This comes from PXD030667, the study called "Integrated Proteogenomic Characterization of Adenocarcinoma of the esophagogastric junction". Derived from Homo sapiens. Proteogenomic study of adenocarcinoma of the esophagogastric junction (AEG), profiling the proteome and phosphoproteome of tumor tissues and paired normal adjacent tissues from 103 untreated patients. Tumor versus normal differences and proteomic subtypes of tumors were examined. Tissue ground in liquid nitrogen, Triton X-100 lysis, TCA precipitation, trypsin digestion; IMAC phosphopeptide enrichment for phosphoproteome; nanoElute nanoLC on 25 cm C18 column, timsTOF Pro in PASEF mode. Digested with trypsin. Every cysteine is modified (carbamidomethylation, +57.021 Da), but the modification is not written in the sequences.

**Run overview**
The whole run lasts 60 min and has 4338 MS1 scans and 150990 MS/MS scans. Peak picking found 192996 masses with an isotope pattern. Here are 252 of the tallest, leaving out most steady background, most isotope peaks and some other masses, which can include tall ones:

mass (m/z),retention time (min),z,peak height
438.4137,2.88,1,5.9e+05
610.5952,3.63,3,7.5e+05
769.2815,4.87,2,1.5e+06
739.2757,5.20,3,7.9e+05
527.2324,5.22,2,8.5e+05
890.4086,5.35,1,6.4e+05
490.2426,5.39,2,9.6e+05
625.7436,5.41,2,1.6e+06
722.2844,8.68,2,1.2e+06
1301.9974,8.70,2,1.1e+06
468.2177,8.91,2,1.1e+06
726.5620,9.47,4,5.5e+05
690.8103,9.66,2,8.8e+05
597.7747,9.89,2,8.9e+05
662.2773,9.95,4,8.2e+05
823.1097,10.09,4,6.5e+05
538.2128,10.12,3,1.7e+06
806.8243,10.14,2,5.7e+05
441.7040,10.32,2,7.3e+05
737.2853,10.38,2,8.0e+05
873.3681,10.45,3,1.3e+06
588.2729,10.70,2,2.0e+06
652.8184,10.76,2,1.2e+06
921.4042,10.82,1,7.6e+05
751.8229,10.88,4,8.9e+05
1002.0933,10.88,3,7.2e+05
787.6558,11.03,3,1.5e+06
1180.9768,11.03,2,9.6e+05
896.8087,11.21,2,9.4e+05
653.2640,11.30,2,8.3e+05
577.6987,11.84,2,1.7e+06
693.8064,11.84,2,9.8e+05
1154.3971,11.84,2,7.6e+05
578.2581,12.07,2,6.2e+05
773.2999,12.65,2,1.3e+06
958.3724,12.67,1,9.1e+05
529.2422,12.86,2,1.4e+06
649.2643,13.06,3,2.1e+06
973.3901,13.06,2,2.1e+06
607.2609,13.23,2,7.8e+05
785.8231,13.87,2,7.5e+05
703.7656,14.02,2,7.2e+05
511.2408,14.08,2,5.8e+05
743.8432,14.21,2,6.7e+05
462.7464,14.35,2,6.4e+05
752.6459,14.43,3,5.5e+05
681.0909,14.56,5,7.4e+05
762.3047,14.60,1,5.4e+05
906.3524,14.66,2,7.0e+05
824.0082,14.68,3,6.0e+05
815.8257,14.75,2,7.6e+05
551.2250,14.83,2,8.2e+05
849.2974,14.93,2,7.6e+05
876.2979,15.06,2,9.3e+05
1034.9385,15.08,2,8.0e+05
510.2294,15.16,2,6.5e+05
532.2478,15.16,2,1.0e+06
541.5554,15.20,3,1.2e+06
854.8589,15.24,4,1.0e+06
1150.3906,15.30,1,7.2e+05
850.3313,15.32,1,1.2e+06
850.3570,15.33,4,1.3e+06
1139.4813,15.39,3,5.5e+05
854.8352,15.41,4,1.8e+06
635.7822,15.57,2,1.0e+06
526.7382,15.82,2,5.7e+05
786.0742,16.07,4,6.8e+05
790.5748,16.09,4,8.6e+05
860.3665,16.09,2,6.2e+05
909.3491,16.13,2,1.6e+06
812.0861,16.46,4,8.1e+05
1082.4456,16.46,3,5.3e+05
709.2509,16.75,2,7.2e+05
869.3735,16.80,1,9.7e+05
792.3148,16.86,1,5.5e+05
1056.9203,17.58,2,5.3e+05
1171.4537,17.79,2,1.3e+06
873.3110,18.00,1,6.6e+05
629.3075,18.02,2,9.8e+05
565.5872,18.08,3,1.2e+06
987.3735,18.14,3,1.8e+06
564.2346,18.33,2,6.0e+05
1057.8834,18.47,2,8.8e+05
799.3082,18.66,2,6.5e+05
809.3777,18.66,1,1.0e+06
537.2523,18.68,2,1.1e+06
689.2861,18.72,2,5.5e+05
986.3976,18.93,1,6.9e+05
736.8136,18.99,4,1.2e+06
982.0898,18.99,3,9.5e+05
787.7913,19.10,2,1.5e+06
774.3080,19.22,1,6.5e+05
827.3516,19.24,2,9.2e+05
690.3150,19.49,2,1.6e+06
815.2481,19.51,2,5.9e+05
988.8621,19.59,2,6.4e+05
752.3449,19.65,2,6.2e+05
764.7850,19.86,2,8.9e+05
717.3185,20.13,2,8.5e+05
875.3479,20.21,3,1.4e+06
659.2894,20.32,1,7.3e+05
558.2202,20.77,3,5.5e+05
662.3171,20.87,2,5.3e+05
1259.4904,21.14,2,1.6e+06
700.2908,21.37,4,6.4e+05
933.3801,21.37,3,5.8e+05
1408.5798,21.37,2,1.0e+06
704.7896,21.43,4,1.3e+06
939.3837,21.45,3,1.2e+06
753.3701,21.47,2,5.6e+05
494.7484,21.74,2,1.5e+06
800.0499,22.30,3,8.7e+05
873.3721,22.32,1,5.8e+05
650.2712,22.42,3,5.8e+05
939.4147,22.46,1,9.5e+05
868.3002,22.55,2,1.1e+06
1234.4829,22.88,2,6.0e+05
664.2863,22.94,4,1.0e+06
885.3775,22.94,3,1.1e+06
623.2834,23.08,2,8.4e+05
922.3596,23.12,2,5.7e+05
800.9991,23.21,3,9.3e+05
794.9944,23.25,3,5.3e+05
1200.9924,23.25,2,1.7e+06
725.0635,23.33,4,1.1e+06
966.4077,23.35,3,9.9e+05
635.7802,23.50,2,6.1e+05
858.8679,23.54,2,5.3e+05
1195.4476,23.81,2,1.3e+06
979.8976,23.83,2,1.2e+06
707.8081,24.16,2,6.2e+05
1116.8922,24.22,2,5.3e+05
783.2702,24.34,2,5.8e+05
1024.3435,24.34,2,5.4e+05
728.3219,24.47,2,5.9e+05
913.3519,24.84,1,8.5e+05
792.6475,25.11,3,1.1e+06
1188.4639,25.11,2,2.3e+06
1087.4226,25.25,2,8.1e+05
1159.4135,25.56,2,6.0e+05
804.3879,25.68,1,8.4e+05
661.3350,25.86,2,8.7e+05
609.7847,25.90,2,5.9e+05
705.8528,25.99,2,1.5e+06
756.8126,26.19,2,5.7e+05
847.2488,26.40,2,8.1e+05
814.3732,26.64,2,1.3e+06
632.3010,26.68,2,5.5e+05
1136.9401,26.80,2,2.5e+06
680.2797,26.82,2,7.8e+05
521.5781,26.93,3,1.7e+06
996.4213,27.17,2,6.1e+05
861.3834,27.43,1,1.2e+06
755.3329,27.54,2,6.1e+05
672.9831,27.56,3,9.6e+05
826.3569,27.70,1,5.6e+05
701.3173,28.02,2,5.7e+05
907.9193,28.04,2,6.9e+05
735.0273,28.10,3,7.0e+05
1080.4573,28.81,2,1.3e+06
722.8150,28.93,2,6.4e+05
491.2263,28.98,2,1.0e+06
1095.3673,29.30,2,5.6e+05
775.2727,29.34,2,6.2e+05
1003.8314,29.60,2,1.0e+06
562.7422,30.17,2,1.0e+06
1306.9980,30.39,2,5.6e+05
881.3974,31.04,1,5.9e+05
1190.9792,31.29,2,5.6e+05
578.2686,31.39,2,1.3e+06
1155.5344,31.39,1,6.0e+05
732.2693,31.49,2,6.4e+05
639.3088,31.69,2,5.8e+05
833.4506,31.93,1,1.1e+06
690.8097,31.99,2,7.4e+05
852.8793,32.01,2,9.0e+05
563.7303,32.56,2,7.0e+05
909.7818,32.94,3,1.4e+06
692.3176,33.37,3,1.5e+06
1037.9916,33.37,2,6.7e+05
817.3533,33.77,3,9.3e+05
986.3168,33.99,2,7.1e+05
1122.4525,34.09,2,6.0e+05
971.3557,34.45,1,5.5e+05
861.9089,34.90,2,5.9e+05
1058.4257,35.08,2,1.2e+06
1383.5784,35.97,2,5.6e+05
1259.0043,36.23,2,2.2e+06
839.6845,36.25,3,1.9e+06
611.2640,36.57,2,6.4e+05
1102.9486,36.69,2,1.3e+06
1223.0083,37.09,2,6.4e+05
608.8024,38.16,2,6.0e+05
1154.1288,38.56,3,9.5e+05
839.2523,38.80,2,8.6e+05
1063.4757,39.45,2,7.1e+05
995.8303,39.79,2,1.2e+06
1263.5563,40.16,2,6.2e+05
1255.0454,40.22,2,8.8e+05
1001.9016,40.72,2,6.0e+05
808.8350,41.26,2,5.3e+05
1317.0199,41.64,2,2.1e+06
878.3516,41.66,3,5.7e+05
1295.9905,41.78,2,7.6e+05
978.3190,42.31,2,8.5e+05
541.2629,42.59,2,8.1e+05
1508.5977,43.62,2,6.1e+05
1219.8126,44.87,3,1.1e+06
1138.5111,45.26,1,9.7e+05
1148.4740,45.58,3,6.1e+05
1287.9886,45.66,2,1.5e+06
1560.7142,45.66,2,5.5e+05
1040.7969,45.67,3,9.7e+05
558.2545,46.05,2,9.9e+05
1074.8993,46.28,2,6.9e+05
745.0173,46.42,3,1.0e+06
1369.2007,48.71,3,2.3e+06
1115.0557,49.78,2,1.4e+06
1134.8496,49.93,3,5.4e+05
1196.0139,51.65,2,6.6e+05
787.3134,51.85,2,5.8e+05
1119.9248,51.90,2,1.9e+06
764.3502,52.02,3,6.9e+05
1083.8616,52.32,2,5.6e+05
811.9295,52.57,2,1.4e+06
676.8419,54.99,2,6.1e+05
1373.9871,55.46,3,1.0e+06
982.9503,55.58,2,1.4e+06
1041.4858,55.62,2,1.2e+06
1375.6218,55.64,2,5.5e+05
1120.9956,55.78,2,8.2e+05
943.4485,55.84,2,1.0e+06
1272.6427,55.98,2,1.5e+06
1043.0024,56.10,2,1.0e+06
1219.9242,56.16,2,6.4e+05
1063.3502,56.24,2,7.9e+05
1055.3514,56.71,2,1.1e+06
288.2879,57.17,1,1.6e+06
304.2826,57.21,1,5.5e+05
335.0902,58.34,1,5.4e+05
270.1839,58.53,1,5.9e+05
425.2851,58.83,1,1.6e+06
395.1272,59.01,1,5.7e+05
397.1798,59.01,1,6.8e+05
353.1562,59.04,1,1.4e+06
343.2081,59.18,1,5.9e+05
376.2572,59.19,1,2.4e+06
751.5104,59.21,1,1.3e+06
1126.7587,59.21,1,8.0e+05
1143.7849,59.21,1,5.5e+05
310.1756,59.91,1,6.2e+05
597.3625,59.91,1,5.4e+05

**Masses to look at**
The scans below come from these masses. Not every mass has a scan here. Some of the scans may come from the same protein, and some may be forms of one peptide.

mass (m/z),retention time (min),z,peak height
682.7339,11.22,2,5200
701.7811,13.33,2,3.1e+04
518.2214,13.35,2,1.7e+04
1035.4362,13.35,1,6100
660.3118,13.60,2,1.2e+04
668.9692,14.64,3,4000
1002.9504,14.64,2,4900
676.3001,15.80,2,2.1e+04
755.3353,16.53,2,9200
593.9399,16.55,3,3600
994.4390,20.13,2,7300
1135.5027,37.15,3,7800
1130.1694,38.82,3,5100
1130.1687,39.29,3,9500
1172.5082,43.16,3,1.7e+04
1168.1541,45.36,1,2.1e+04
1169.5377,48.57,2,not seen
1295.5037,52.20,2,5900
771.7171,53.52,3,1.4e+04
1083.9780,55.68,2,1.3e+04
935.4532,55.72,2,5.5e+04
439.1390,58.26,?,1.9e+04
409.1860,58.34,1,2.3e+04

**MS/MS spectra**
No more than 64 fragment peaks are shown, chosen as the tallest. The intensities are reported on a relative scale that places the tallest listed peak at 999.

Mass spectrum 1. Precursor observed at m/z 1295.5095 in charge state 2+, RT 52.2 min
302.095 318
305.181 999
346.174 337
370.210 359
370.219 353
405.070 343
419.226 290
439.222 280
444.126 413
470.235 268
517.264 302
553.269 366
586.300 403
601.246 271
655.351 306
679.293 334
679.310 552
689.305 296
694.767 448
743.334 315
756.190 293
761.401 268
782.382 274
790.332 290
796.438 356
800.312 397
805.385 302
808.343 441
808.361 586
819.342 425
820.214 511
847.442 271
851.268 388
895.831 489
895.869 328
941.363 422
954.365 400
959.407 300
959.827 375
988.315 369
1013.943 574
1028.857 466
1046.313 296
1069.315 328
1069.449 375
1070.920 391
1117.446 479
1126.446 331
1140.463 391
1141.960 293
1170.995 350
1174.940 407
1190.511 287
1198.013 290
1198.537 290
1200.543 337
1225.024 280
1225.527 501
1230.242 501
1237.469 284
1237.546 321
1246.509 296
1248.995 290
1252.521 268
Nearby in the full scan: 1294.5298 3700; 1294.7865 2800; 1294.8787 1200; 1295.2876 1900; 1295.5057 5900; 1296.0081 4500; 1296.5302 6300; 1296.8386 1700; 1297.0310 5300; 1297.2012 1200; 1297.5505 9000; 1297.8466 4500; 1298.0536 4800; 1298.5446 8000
Matched peaks: y3 305.181, b3 370.210, y4 419.226, b5-H3PO4 586.300, y6 679.310, b7-H3PO4 796.438, y17-NH3 2+ 1028.857, y19 2+ 1174.940
Interpretation: LQQFS[+79.9663]PLS[+79.9663]DYEGQEEEMNGTK (60%) / LQQFS[+79.9663]PLSDY[+79.9663]EGQEEEMNGTK (30%)
Protein: Protein TASOR (TASOR, Q9UK61)

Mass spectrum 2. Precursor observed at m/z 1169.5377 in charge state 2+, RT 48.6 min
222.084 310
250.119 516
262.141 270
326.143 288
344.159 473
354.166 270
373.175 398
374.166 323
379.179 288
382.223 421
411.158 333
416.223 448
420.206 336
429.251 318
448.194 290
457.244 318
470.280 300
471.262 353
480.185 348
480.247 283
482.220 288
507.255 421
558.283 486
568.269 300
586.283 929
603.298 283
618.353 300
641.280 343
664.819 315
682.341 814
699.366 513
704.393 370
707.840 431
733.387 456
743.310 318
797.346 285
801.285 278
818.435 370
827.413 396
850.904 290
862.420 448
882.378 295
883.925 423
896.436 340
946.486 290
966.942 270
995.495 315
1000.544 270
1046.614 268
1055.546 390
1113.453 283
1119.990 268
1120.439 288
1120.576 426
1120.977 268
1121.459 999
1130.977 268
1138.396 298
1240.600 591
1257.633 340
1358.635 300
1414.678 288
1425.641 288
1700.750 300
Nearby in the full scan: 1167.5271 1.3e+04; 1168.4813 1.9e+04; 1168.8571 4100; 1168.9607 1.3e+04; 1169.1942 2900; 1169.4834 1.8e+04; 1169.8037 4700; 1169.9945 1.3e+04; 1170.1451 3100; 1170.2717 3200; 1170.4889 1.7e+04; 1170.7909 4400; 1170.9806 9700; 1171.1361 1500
Matched peaks: y2 262.141, b3-H2O 326.143, b3 344.159, y3-H2O 373.175, a4 429.251, b4 457.244, b5-H2O 568.269, b5 586.283, b6-NH3 682.341, b6 699.366, y6 704.393, y7 818.435, b7 827.413, b8-H2O 896.436, y8 946.486, prec-H3PO4 2+ 1120.576, y11-NH3 1240.600, y11 1257.633
Interpretation: NTQIELQSS[+79.9663]PDVQNSLLEDK (60%) / NTQIELQS[+79.9663]SPDVQNSLLEDK (35%)
Protein: Protein TASOR (TASOR, Q9UK61)

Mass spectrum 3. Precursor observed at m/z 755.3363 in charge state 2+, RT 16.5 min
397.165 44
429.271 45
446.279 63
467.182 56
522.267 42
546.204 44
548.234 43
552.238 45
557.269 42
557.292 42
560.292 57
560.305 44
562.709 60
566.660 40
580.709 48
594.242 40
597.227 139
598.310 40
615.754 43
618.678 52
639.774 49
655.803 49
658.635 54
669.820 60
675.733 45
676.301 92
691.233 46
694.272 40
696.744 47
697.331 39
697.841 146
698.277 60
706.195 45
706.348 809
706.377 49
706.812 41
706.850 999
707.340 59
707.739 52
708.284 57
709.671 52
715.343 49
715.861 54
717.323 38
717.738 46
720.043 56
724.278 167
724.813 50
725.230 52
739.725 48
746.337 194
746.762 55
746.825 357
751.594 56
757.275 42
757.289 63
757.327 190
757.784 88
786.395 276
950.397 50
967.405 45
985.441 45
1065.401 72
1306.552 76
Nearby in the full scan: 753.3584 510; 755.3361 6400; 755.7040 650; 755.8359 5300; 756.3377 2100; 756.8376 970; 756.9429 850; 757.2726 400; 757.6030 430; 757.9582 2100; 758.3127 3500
Matched peaks: b9-NH3 2+ 467.182, b11-H3PO4 2+ 548.234, b6 557.269, y5 560.305, b11 2+ 597.227, y12 2+ 676.301, prec-H3PO4 2+ 706.348, prec-H3PO4 2+ isotope 706.850, b7 724.278, prec-H2O 2+ 746.337, prec-NH3 2+ 746.825, y7 786.395, b10-H3PO4 967.405, b10 1065.401, b12 1306.552
Interpretation: TGGNARS[+79.9663]PEDQLGK (98%)
Protein: Protein TASOR (TASOR, Q9UK61)

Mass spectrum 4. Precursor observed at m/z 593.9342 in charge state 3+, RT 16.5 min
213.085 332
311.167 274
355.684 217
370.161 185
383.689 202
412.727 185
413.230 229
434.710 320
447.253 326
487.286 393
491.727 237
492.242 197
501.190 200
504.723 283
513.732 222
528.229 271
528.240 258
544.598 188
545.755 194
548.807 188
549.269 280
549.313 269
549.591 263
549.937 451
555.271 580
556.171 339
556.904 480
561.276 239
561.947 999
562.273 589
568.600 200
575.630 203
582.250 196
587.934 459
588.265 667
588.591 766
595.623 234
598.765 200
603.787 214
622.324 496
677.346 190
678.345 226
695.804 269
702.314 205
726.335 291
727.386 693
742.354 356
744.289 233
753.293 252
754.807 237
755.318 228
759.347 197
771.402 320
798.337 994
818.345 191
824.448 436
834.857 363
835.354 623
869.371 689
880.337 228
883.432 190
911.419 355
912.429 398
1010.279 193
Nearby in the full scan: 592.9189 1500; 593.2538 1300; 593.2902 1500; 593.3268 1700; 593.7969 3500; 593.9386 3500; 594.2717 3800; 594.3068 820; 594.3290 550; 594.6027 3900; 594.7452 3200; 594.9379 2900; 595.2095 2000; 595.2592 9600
Matched peaks: y4 487.286, y8 2+ 491.727, b8-NH3 2+ 504.723, prec-H3PO4 3+ 561.276, prec-H2O 3+ 587.934, prec-NH3 3+ 588.265, y11 2+ 702.314, b12-H2O 2+ 744.289, b12 2+ 753.293, y6 755.318, y7-H3PO4 771.402, b6 798.337, y7 869.371, b7 911.419, b7 isotope 912.429
Interpretation: [-17.0265]-QKHEYELNST[+79.9663]PDKK (75%) / [-17.0265]-QKHEYELNS[+79.9663]TPDKK (15%)
Protein: Protein TASOR (TASOR, Q9UK61)

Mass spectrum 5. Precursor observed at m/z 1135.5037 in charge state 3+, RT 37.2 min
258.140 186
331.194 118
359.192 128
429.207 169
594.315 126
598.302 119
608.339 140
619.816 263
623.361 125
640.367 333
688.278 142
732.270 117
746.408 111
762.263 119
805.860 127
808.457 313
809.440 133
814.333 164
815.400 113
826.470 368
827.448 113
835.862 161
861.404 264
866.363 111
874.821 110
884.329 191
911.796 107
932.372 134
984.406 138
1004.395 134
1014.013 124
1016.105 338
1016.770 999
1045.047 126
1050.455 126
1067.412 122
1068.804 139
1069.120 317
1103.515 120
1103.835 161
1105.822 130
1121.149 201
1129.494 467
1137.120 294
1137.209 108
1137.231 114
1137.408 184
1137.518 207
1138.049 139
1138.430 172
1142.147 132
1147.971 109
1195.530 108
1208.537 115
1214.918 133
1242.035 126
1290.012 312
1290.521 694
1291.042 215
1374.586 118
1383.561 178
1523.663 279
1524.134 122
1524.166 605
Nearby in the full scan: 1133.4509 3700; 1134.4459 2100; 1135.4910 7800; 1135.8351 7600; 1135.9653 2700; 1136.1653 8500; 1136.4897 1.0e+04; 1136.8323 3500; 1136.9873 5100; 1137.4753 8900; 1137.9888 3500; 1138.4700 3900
Matched peaks: b3 258.140, b4 359.192, b7 640.367, y12 2+ 762.263, b9-H2O 808.457, b9 826.470, y16 2+ 932.372, prec-H2O 3+ 1129.494, y24 2+ 1290.012, y24 2+ isotope 1290.521, y29 2+ 1523.663, y29 2+ isotope 1524.166
Interpretation: TVGTPIASVPGSTNTGTVPGSEKDSDSM[+15.9949]ET[+79.9663]EEK (20%) / TVGTPIASVPGSTNTGTVPGSEKDSDS[+79.9663]M[+15.9949]ETEEK (20%) / TVGTPIASVPGSTNTGTVPGSEKDS[+79.9663]DSM[+15.9949]ETEEK (15%) / something unlisted (45%)
Protein: 26S proteasome non-ATPase regulatory subunit 1 (PSMD1, Q99460), if the peptide is right

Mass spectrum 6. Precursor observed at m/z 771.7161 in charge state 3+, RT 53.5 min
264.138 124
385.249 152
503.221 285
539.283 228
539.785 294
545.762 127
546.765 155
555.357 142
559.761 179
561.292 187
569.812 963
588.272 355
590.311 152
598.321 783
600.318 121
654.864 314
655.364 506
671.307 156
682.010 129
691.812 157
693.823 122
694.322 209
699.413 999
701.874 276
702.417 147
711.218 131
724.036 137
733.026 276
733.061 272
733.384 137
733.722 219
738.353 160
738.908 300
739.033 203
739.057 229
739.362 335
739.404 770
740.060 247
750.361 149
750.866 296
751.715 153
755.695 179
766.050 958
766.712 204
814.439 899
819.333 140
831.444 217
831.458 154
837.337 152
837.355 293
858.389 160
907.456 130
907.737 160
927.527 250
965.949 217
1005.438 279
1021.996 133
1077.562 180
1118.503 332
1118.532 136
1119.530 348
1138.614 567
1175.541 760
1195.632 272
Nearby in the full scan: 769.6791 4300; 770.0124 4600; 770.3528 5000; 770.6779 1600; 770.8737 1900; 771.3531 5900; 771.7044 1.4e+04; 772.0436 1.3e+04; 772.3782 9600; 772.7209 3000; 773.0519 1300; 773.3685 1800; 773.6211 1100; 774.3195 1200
Matched peaks: y3 385.249, b9 2+ 503.221, b11-H3PO4 2+ 539.283, b11-H3PO4 2+ isotope 539.785, y5 555.357, b10 2+ 559.761, y11-NH3 2+ 561.292, y11 2+ 569.812, b11 2+ 588.272, y12 2+ 598.321, y13 2+ 654.864, b13 2+ 693.823, y7 699.413, y15 2+ 738.908, prec-H3PO4 3+ 739.057, b7-H3PO4 739.362, b14 2+ 750.361, prec-NH3 3+ 766.050, y8 814.439, b7-H2O 819.333, b7 837.355, b9-H3PO4 907.456, y9 927.527, b9 1005.438, b11-H3PO4 1077.562, b10 1118.532, y11 1138.614, b11 1175.541, y12 1195.632
Interpretation: SIS[+79.9663]REPSPALGPNLDGSGLLPR (45%) / SISREPS[+79.9663]PALGPNLDGSGLLPR (25%) / S[+79.9663]ISREPSPALGPNLDGSGLLPR (15%)
Protein: E3 ubiquitin-protein ligase TRIM56 (TRIM56, Q9BRZ2)

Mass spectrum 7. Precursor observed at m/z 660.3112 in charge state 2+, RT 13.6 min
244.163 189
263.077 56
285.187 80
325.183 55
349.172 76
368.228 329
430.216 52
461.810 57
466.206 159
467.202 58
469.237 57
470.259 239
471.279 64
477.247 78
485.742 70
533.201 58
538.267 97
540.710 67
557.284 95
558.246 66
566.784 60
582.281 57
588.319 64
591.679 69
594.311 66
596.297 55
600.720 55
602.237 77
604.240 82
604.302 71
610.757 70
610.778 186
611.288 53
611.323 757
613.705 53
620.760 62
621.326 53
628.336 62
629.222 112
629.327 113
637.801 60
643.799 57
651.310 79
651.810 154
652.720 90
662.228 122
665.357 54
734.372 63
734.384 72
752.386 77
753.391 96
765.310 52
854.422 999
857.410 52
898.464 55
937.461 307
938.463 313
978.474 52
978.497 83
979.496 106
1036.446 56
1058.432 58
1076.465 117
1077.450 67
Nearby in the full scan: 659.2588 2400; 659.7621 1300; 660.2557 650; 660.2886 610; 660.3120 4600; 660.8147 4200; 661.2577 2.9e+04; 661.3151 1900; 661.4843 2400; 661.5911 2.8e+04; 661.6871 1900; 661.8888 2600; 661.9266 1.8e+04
Matched peaks: y2 244.163, b3 285.187, b4-H3PO4 368.228, b4 466.206, y9-H3PO4 2+ 469.237, y4 470.259, b11-H3PO4 2+ 538.267, y5 557.284, y10 2+ 582.281, y11 2+ 610.778, prec-H3PO4 2+ 611.323, y6 628.336, prec-H2O 2+ 651.310, prec-NH3 2+ 651.810, b7-H3PO4 665.357, b8-H3PO4 752.386, y8 854.422, y9-H3PO4 937.461, y9-H3PO4 isotope 938.463, b10-H3PO4 978.497, b10 1076.465
Interpretation: VGKT[+79.9663]PEASPEPK (99%)
Protein: 26S proteasome non-ATPase regulatory subunit 1 (PSMD1, Q99460)

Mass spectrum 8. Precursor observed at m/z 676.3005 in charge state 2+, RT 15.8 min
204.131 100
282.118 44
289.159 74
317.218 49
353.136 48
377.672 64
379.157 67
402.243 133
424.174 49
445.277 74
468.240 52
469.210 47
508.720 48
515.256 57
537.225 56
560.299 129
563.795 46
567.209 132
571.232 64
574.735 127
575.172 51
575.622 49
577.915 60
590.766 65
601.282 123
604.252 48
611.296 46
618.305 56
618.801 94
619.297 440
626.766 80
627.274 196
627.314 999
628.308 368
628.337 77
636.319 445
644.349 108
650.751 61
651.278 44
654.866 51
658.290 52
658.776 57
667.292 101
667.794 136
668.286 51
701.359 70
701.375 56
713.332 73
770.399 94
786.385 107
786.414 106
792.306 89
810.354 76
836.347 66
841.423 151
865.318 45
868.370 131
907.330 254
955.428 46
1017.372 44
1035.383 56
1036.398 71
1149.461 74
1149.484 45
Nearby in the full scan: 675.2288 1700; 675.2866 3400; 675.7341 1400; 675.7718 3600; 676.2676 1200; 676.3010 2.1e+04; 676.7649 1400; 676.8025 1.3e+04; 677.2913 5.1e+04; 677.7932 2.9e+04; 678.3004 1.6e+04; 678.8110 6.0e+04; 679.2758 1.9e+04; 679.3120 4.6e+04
Against scan 3, the neutral mass is about 158.07 Da lighter. Recurring here: that scan's y5 and y7. Moved by the same mass: scan 3's b10 to 907.330 (b8 here).
Matched peaks: y2 204.131, y3 317.218, y4 445.277, b5-H3PO4 468.240, b9-H3PO4 2+ 469.210, y5 560.299, b10 2+ 574.735, y10 2+ 590.766, prec-H3PO4 2+ 627.314, prec-H2O 2+ 667.292, prec-NH3 2+ 667.794, y7 786.385, b7 792.306, b8 907.330, b9-H2O 1017.372, b9 1035.383
Interpretation: GNARS[+79.9663]PEDQLGK (99%)
Protein: Protein TASOR (TASOR, Q9UK61)

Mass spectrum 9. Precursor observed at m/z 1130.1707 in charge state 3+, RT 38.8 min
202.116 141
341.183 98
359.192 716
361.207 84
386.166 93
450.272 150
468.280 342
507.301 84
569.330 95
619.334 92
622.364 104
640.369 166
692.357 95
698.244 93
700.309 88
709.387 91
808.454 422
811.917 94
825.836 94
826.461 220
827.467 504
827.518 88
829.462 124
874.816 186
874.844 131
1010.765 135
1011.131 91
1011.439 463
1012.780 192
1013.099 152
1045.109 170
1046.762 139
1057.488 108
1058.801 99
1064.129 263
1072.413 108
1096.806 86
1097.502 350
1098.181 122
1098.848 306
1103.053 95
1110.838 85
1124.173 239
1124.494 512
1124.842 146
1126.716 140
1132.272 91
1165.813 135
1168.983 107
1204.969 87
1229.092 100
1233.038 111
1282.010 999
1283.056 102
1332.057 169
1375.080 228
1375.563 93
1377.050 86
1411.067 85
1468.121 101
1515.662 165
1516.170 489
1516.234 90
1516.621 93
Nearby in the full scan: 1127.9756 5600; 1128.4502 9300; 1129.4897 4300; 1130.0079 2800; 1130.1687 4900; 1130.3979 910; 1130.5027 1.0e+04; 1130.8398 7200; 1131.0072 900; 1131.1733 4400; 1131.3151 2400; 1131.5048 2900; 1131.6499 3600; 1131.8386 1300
Matched peaks: b4-H2O 341.183, b4 359.192, PIASV internal 468.280, b6 569.330, b7-H2O 622.364, b7 640.369, b8-H2O 709.387, b9-H2O 808.454, y15-H3PO4 2+ 825.836, b9 826.461, y15 2+ 874.844, prec-H3PO4 3+ 1097.502, prec-H2O 3+ 1124.173, prec-NH3 3+ 1124.494, y22 2+ 1204.969, y24-H3PO4 2+ 1233.038, y24 2+ 1282.010, y26 2+ 1375.080, y29 2+ 1515.662, y29 2+ isotope 1516.170
Interpretation: TVGTPIASVPGSTNTGTVPGSEKDSDS[+79.9663]METEEK (25%) / TVGTPIASVPGSTNTGTVPGSEKDSDSMET[+79.9663]EEK (15%) / TVGTPIASVPGSTNTGTVPGSEKDS[+79.9663]DSMETEEK (15%) / something unlisted (45%)
Protein: 26S proteasome non-ATPase regulatory subunit 1 (PSMD1, Q99460), if the peptide is right

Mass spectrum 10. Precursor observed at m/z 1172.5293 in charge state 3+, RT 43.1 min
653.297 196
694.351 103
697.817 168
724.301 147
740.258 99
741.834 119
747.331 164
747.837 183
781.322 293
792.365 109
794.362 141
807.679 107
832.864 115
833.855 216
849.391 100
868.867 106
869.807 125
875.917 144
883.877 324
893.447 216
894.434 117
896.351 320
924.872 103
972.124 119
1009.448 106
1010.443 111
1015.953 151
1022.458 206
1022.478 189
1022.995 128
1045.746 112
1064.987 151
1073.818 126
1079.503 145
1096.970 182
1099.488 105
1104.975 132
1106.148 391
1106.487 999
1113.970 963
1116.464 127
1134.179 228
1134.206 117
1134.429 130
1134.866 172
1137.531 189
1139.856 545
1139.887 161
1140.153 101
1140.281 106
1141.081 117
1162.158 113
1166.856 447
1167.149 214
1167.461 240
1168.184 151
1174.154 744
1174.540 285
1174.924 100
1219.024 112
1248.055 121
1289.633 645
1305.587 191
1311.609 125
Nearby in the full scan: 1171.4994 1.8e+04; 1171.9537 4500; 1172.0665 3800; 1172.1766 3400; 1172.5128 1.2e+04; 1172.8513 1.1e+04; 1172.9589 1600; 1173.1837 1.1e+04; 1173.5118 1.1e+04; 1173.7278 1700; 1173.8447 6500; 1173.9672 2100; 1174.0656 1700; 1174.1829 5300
Matched peaks: no assignments
Interpretation: no reliable match

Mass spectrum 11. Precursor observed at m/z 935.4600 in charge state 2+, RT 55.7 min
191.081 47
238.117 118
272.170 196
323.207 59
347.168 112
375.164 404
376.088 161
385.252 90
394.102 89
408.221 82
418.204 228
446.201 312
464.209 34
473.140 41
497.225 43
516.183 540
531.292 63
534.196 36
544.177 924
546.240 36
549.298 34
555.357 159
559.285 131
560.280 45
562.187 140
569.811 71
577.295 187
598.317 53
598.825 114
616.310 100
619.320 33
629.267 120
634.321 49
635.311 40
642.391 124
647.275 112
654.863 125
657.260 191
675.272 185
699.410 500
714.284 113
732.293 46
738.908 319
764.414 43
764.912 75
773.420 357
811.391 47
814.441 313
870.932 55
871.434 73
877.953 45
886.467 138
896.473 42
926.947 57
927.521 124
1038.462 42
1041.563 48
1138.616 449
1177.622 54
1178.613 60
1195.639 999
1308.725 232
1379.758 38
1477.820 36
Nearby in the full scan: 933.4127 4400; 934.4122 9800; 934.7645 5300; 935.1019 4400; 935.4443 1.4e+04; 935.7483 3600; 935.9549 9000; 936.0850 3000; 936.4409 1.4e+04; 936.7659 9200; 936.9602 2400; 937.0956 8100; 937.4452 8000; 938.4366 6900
Matched peaks: y2 272.170, b3-H2O 376.088, y3 385.252, b3 394.102, b5-H3PO4 464.209, b4-H2O 473.140, a5 534.196, b5-H2O 544.177, y5 555.357, b5 562.187, y11 2+ 569.811, b6-H3PO4 577.295, y12 2+ 598.317, b7-H3PO4 634.321, y6 642.391, a6 647.275, y13 2+ 654.863, b6-H2O 657.260, b6 675.272, y7 699.410, b7-H2O 714.284, b7 732.293, y15 2+ 738.908, y16-H3PO4 2+ 773.420, y8 814.441, y17 2+ 870.932, y17 2+ isotope 871.434, prec-H3PO4 2+ 886.467, prec-NH3 2+ 926.947, y9 927.521, b10-H2O 1038.462, y10 1041.563, y11 1138.616, y12-H2O 1177.622, y12-NH3 1178.613, y12 1195.639, y13 1308.725, y14 1379.758
Interpretation: EPS[+79.9663]PALGPNLDGSGLLPR (99%)
Protein: E3 ubiquitin-protein ligase TRIM56 (TRIM56, Q9BRZ2)

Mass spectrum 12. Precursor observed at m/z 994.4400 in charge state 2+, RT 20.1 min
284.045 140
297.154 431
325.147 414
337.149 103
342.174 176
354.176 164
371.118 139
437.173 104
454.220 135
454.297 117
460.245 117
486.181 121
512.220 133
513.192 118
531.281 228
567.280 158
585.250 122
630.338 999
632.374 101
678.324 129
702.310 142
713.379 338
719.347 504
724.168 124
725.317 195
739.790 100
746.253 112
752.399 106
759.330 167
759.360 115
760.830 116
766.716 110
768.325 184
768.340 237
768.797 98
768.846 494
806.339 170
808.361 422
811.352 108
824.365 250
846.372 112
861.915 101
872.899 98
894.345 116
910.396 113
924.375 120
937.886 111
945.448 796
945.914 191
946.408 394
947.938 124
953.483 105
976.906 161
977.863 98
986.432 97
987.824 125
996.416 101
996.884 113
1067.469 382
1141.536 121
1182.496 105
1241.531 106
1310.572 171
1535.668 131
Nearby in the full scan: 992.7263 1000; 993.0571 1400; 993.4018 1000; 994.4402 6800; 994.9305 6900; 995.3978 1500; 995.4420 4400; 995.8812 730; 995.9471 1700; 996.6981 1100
Matched peaks: a4 297.154, b4 325.147, GGVQ internal 342.174, QPQ internal 354.176, y5 630.338, b7 678.324, y6-H3PO4 713.379, y14-H3PO4 2+ 719.347, y14-H2O 2+ 759.330, y14 2+ 768.340, y6 811.352, y16-H2O 2+ 872.899, y17 2+ 910.396, prec-H3PO4 2+ 945.448, y9 1067.469, y11-H3PO4 1141.536, y10 1182.496, y12 1310.572, y14 1535.668
Interpretation: [-17.0265]-QGGVQPQAGDGAQT[+79.9663]PKEEK (90%)
Protein: E3 ubiquitin-protein ligase TRIM56 (TRIM56, Q9BRZ2)

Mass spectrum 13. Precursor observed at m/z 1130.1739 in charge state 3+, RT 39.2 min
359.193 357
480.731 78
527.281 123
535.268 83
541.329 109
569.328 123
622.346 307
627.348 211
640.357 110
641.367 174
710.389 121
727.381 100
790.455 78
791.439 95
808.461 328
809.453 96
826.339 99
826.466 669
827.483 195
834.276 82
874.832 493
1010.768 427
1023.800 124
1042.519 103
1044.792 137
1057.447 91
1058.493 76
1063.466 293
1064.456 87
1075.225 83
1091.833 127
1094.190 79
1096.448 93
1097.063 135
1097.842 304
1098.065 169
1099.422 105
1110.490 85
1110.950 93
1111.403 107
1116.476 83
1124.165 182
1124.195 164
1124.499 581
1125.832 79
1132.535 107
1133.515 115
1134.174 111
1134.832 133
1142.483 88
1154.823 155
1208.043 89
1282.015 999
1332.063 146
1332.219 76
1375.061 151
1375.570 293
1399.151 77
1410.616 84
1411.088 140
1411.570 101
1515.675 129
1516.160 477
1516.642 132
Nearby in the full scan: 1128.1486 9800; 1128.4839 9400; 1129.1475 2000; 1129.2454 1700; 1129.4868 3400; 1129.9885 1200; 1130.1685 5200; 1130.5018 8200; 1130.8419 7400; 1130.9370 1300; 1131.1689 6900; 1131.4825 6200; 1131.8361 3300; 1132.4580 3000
Matched peaks: b4 359.193, b6 569.328, b7-H2O 622.346, b7 640.357, b9-H2O 808.461, b9 826.466, y15 2+ 874.832, y31 3+ 1063.466, y20 2+ 1110.950, prec-H2O 3+ 1124.165, prec-NH3 3+ 1124.499, y24 2+ 1282.015, y26 2+ 1375.061, y26 2+ isotope 1375.570, y27 2+ 1410.616, y29 2+ 1515.675
Interpretation: TVGTPIASVPGSTNTGTVPGSEKDSDS[+79.9663]METEEK (25%) / TVGTPIASVPGSTNTGTVPGSEKDS[+79.9663]DSMETEEK (20%) / TVGTPIASVPGSTNTGTVPGS[+79.9663]EKDSDSMETEEK (5%) / TVGTPIASVPGSTNTGTVPGSEKDSDSMET[+79.9663]EEK (5%) / something unlisted (45%)
Protein: 26S proteasome non-ATPase regulatory subunit 1 (PSMD1, Q99460), if the peptide is right

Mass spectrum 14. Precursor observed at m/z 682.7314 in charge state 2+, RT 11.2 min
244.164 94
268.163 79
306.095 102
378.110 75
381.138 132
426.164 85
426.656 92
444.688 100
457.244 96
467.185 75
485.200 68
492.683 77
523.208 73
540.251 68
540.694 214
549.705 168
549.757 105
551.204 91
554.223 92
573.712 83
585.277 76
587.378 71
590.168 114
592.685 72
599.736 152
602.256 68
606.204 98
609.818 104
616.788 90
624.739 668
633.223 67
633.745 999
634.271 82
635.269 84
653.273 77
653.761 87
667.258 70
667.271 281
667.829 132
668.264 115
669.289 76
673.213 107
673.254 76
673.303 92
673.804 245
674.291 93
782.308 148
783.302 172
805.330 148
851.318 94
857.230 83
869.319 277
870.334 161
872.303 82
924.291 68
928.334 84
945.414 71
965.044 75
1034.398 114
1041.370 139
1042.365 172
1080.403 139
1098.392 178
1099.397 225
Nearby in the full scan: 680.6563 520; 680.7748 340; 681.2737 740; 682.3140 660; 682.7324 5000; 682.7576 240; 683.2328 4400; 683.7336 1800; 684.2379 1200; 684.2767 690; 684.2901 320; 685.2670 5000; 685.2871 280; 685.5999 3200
Matched peaks: y7-H2O 2+ 426.164, y7-NH3 2+ 426.656, b6-H3PO4 485.200, y8 2+ 492.683, y10-H2O 2+ 540.694, y10 2+ 549.705, prec-H3PO4 2+ 633.745, y5 667.271, y6 782.308, y7-CH4SO 805.330, y7-H2O 851.318, y7 869.319, y10-CH4SO 1034.398, y9 1041.370, y9 isotope 1042.365, y10-H2O 1080.403, y10 1098.392, y10 isotope 1099.397
Interpretation: S[+79.9663]VGGDSDTEDM[+15.9949]R (98%)
Protein: Protein TASOR (TASOR, Q9UK61)

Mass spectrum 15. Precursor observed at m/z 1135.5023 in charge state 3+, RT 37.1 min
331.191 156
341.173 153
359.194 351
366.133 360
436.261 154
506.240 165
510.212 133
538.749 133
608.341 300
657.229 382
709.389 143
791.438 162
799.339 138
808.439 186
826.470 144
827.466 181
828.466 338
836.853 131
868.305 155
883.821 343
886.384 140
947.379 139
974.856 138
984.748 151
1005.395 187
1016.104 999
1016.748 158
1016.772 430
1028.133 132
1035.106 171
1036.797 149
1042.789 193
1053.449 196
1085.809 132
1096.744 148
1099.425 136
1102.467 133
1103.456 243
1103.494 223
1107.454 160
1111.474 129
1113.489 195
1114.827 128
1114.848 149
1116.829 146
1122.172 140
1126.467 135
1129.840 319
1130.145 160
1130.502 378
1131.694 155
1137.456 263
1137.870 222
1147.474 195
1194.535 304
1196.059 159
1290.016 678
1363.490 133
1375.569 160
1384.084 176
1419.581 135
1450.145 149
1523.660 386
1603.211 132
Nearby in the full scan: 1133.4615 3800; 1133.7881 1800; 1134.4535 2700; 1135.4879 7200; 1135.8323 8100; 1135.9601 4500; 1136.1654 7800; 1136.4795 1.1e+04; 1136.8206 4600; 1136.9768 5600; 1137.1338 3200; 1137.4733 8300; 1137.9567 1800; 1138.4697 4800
Matched peaks: b4 359.194, y4 506.240, b8-H2O 709.389, b9 826.470, prec-NH3 3+ 1129.840, y24 2+ 1290.016, b29 2+ 1450.145, y29 2+ 1523.660, y32-H3PO4 2+ 1603.211
Interpretation: TVGTPIASVPGSTNTGTVPGSEKDSDS[+79.9663]M[+15.9949]ETEEK (25%) / TVGTPIASVPGSTNTGTVPGSEKDS[+79.9663]DSM[+15.9949]ETEEK (20%) / TVGTPIASVPGSTNTGTVPGS[+79.9663]EKDSDSM[+15.9949]ETEEK (5%) / something unlisted (50%)
Protein: 26S proteasome non-ATPase regulatory subunit 1 (PSMD1, Q99460), if the peptide is right

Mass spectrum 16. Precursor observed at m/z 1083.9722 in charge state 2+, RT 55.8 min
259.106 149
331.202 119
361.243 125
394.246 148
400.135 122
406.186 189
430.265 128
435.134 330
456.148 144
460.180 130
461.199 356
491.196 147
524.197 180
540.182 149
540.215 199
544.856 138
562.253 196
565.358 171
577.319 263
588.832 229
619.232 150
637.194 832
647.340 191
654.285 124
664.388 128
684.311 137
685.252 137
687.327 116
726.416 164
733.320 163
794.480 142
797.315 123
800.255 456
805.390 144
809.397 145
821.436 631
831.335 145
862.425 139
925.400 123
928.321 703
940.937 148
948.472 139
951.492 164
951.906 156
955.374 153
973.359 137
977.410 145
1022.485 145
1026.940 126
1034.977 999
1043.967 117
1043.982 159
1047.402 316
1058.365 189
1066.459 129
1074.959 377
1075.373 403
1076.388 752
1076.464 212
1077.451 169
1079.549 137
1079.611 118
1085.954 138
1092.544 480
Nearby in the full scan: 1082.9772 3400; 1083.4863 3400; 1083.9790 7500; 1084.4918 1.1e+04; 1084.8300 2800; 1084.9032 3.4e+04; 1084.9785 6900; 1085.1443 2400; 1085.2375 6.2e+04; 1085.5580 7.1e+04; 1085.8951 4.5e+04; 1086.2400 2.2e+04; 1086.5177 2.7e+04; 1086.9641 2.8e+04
Matched peaks: y3 361.243, PFTD internal 461.199, y5 577.319, b5 637.194, b6 800.255, y7 821.436, b7 928.321, b8-H3PO4 977.410, prec-H3PO4 2+ 1034.977, b8-NH3 1058.365, prec-H2O 2+ 1074.959, b8 1075.373, y10 1092.544
Interpretation: [-17.0265]-QRSS[+79.9663]DYQFPSSPFTDTLK (50%) / [-17.0265]-QRS[+79.9663]SDYQFPSSPFTDTLK (35%) / something unlisted (15%)
Protein: Protein TASOR (TASOR, Q9UK61)

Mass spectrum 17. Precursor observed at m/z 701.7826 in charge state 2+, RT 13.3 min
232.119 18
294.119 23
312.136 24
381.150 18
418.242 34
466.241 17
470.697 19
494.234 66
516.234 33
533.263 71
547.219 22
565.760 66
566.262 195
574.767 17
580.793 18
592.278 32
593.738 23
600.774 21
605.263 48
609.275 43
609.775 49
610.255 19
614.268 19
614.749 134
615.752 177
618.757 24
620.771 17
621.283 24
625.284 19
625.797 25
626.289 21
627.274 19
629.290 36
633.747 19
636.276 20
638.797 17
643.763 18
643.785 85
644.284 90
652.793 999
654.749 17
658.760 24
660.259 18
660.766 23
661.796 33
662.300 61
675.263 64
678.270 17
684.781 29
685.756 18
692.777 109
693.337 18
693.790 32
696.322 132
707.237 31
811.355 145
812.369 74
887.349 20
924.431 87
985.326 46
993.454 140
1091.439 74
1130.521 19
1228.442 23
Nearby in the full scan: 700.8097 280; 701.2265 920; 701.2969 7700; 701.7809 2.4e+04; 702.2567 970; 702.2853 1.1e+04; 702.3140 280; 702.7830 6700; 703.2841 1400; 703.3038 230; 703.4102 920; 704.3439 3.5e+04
Matched peaks: b3-H2O 294.119, b3 312.136, b4-H3PO4 381.150, y3 418.242, b5-H3PO4 494.234, y4-NH3 516.234, y4 533.263, y9-H3PO4 2+ 565.760, y10-H3PO4 2+ 609.275, y10-H3PO4 2+ isotope 609.775, y9 2+ 614.749, prec-H3PO4 2+ 652.793, prec-H2O 2+ 692.777, y5 696.322, b6 707.237, y6 811.355, b8-H3PO4 887.349, y7 924.431, b8 985.326, y8-H3PO4 993.454, y8 1091.439, y9-H3PO4 1130.521, b10 1228.442
Interpretation: SSHS[+79.9663]LDYDKDR (99%)
Protein: Protein TASOR (TASOR, Q9UK61)

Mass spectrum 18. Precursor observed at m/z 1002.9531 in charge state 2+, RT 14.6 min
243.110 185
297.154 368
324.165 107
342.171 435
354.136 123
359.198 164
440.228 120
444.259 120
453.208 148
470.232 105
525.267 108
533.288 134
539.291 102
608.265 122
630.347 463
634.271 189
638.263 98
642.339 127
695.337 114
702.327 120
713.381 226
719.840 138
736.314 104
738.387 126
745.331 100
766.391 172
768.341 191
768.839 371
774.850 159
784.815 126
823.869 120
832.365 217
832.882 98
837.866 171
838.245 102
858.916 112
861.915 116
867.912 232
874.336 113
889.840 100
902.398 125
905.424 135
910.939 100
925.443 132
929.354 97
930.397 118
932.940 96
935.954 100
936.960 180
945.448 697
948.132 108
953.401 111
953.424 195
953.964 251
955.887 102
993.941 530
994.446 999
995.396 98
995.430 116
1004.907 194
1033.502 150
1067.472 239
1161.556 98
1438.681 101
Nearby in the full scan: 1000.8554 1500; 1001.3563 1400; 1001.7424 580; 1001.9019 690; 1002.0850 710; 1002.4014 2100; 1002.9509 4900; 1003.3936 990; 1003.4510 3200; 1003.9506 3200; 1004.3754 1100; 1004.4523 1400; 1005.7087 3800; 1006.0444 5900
Relative to scan 12, this peptide measures about 17.03 Da heavier. Recurring here: that scan's y5, y9 and y14 2+. Shifted by that mass: scan 12's b4 to 342.171, b7 to 695.337.
Matched peaks: b3 243.110, PQA internal 297.154, b4-H2O 324.165, b4 342.171, b5-NH3 453.208, b5 470.232, y4 533.288, y5 630.347, b7 695.337, y6-H3PO4 713.381, a8 738.387, b8 766.391, y14 2+ 768.341, y15-NH3 2+ 823.869, y15 2+ 832.365, y18-NH3 2+ 930.397, prec-H3PO4 2+ 953.964, prec-H2O 2+ 993.941, prec-NH3 2+ 994.446, b11 995.430, y9 1067.472
Interpretation: QGGVQPQAGDGAQT[+79.9663]PKEEK (99%)
Protein: E3 ubiquitin-protein ligase TRIM56 (TRIM56, Q9BRZ2)

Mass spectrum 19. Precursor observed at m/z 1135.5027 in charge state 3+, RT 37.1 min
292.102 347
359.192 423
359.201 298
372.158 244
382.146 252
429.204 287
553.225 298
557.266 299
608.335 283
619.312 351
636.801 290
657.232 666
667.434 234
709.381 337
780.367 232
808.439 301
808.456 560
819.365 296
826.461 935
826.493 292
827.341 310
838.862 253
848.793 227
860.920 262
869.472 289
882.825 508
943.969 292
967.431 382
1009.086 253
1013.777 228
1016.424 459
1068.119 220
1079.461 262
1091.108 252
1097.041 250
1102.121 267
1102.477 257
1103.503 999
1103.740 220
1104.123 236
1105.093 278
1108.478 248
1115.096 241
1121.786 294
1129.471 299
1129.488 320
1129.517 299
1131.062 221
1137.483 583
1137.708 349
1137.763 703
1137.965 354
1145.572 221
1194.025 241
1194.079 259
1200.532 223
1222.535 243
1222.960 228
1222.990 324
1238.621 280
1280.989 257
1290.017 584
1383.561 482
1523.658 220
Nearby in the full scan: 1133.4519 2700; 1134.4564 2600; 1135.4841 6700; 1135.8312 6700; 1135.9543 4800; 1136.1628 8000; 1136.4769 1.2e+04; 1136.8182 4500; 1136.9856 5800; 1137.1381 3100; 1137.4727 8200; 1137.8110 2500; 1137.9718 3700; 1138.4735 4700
Matched peaks: b4 359.192, b8-H2O 709.381, b9-H2O 808.456, b9 826.461, y15 2+ 882.825, prec-H2O 3+ 1129.488, y24 2+ 1290.017, y29 2+ 1523.658
Interpretation: TVGTPIASVPGSTNTGTVPGSEKDSDS[+79.9663]M[+15.9949]ETEEK (20%) / TVGTPIASVPGSTNTGTVPGSEKDS[+79.9663]DSM[+15.9949]ETEEK (15%) / TVGTPIASVPGSTNTGTVPGSEKDSDSM[+15.9949]ET[+79.9663]EEK (15%) / something unlisted (50%)
Protein: 26S proteasome non-ATPase regulatory subunit 1 (PSMD1, Q99460), if the peptide is right

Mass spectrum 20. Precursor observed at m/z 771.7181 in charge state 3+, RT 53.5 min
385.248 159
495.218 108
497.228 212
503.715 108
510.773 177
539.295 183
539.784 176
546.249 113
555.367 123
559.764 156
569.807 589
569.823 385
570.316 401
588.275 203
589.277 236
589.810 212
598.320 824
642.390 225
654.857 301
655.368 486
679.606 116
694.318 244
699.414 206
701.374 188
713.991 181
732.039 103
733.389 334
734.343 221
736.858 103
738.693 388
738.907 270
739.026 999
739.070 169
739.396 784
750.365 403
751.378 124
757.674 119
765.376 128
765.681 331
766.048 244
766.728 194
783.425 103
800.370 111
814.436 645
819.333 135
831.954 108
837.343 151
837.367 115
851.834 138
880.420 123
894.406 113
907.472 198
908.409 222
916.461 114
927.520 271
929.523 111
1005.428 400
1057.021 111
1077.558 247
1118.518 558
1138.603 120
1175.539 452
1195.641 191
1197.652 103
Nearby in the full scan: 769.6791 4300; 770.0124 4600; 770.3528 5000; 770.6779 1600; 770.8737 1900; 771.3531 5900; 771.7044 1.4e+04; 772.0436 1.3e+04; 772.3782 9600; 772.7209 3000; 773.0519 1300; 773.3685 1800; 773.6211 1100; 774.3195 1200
Against scan 11, the neutral mass is about 443.23 Da heavier. The peaks in common include that scan's y8, y9, y11, y11 2+, y12, y12 2+, y13 2+ and y15 2+. Moved by the same mass: that scan's b3 to 837.343 (b7 here), b5 to 1005.428 (b9 here), b6 to 1118.518 (b10 here), b7 to 1175.539 (b11 here).
Matched peaks: y3 385.248, b10-H3PO4 2+ 510.773, b11-H3PO4 2+ 539.295, y5 555.367, b10 2+ 559.764, y11 2+ 569.807, b11 2+ 588.275, y12-NH3 2+ 589.810, y12 2+ 598.320, y6 642.390, y13 2+ 654.857, y7 699.414, b14-H3PO4 2+ 701.374, y15 2+ 738.907, prec-H3PO4 3+ 739.070, b14 2+ 750.365, prec-NH3 3+ 766.048, y8 814.436, b7-H2O 819.333, b7 837.343, b9-H3PO4 907.472, b18 2+ 908.409, y9 927.520, b9 1005.428, y20 2+ 1057.021, b11-H3PO4 1077.558, b10 1118.518, y11 1138.603, b11 1175.539, y12 1195.641
Interpretation: SIS[+79.9663]REPSPALGPNLDGSGLLPR (55%) / SISREPS[+79.9663]PALGPNLDGSGLLPR (35%)
Protein: E3 ubiquitin-protein ligase TRIM56 (TRIM56, Q9BRZ2)

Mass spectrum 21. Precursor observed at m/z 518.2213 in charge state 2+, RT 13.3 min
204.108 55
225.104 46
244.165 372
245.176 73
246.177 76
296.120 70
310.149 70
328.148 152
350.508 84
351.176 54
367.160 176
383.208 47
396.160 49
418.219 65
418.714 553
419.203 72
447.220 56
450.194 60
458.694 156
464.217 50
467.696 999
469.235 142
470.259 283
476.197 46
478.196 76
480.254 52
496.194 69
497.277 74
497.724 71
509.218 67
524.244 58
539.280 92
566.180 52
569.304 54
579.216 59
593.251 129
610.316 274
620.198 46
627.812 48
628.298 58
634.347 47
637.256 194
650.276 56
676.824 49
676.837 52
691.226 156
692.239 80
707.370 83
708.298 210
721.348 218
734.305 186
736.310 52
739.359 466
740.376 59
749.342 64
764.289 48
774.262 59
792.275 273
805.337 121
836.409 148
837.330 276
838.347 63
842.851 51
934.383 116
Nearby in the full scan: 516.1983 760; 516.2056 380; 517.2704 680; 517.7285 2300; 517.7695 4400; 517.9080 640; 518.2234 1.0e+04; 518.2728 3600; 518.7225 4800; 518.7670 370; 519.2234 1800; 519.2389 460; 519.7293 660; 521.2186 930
Compared with scan 7, this peptide measures about 284.18 Da lighter. Shared peaks include that scan's y2 and y4. Moved by the same mass: scan 7's b10 to 792.275 (b7 here).
Matched peaks: y2 244.165, b3 328.148, y8-H3PO4 2+ 418.714, y8-H2O 2+ 458.694, y8 2+ 467.696, prec-H3PO4 2+ 469.235, y4 470.259, prec-H2O 2+ 509.218, y5-H3PO4 539.280, b5 566.180, y6-H3PO4 610.316, y5 637.256, PEAS[+79.9663]PE internal 691.226, y6 708.298, y7-H3PO4 739.359, b7-H2O 774.262, b7 792.275, y8-H3PO4 836.409, y7 837.330, y8 934.383
Interpretation: TPEAS[+79.9663]PEPK (99%)
Protein: 26S proteasome non-ATPase regulatory subunit 1 (PSMD1, Q99460)

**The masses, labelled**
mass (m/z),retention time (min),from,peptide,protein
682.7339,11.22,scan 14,S[+79.9663]VGGDSDTEDM[+15.9949]R,TASOR
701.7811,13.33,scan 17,SSHS[+79.9663]LDYDKDR,TASOR
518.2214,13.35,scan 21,TPEAS[+79.9663]PEPK,PSMD1
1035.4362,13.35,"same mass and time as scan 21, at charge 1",TPEAS[+79.9663]PEPK,PSMD1
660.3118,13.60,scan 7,VGKT[+79.9663]PEASPEPK,PSMD1
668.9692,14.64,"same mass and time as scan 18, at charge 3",QGGVQPQAGDGAQT[+79.9663]PKEEK,TRIM56
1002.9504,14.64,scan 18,QGGVQPQAGDGAQT[+79.9663]PKEEK,TRIM56
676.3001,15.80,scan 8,GNARS[+79.9663]PEDQLGK,TASOR
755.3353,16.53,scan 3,TGGNARS[+79.9663]PEDQLGK,TASOR
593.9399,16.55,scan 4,[-17.0265]-QKHEYELNST[+79.9663]PDKK (site uncertain),TASOR
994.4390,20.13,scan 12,[-17.0265]-QGGVQPQAGDGAQT[+79.9663]PKEEK,TRIM56
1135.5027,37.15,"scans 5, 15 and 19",TVGTPIASVPGSTNTGTVPGSEKDSDS[+79.9663]M[+15.9949]ETEEK (only a guess),"PSMD1, if the peptide is right"
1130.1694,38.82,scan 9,TVGTPIASVPGSTNTGTVPGSEKDSDS[+79.9663]METEEK (only a guess),"PSMD1, if the peptide is right"
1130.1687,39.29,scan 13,TVGTPIASVPGSTNTGTVPGSEKDSDS[+79.9663]METEEK (only a guess),"PSMD1, if the peptide is right"
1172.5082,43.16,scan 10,unassigned,-
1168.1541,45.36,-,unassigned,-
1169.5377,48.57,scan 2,NTQIELQSS[+79.9663]PDVQNSLLEDK (site uncertain),TASOR
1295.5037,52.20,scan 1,LQQFS[+79.9663]PLS[+79.9663]DYEGQEEEMNGTK (site uncertain),TASOR
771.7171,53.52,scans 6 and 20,SIS[+79.9663]REPSPALGPNLDGSGLLPR (site uncertain),TRIM56
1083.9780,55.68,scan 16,[-17.0265]-QRSS[+79.9663]DYQFPSSPFTDTLK (site uncertain),TASOR
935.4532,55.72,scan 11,EPS[+79.9663]PALGPNLDGSGLLPR,TRIM56
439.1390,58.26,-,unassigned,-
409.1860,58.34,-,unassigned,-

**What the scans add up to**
- Scans 1, 2, 3, 4, 8, 14, 16 and 17: 8 peptides of Protein TASOR (TASOR, Q9UK61). These scans cover residues 629-649, 670-680, 694-705, 810-823, 921-934, 969-986 and 1544-1563 of its 1670 residues.
- Scans 6, 11, 12, 18 and 20: 3 peptides of E3 ubiquitin-protein ligase TRIM56 (TRIM56, Q9BRZ2). These scans cover residues 405-423 and 469-490 of its 755 residues.
- Scans 7 and 21: 2 peptides of 26S proteasome non-ATPase regulatory subunit 1 (PSMD1, Q99460). These scans cover residues 308-319 of its 953 residues. Scans 5, 9, 13, 15 and 19 may belong here too.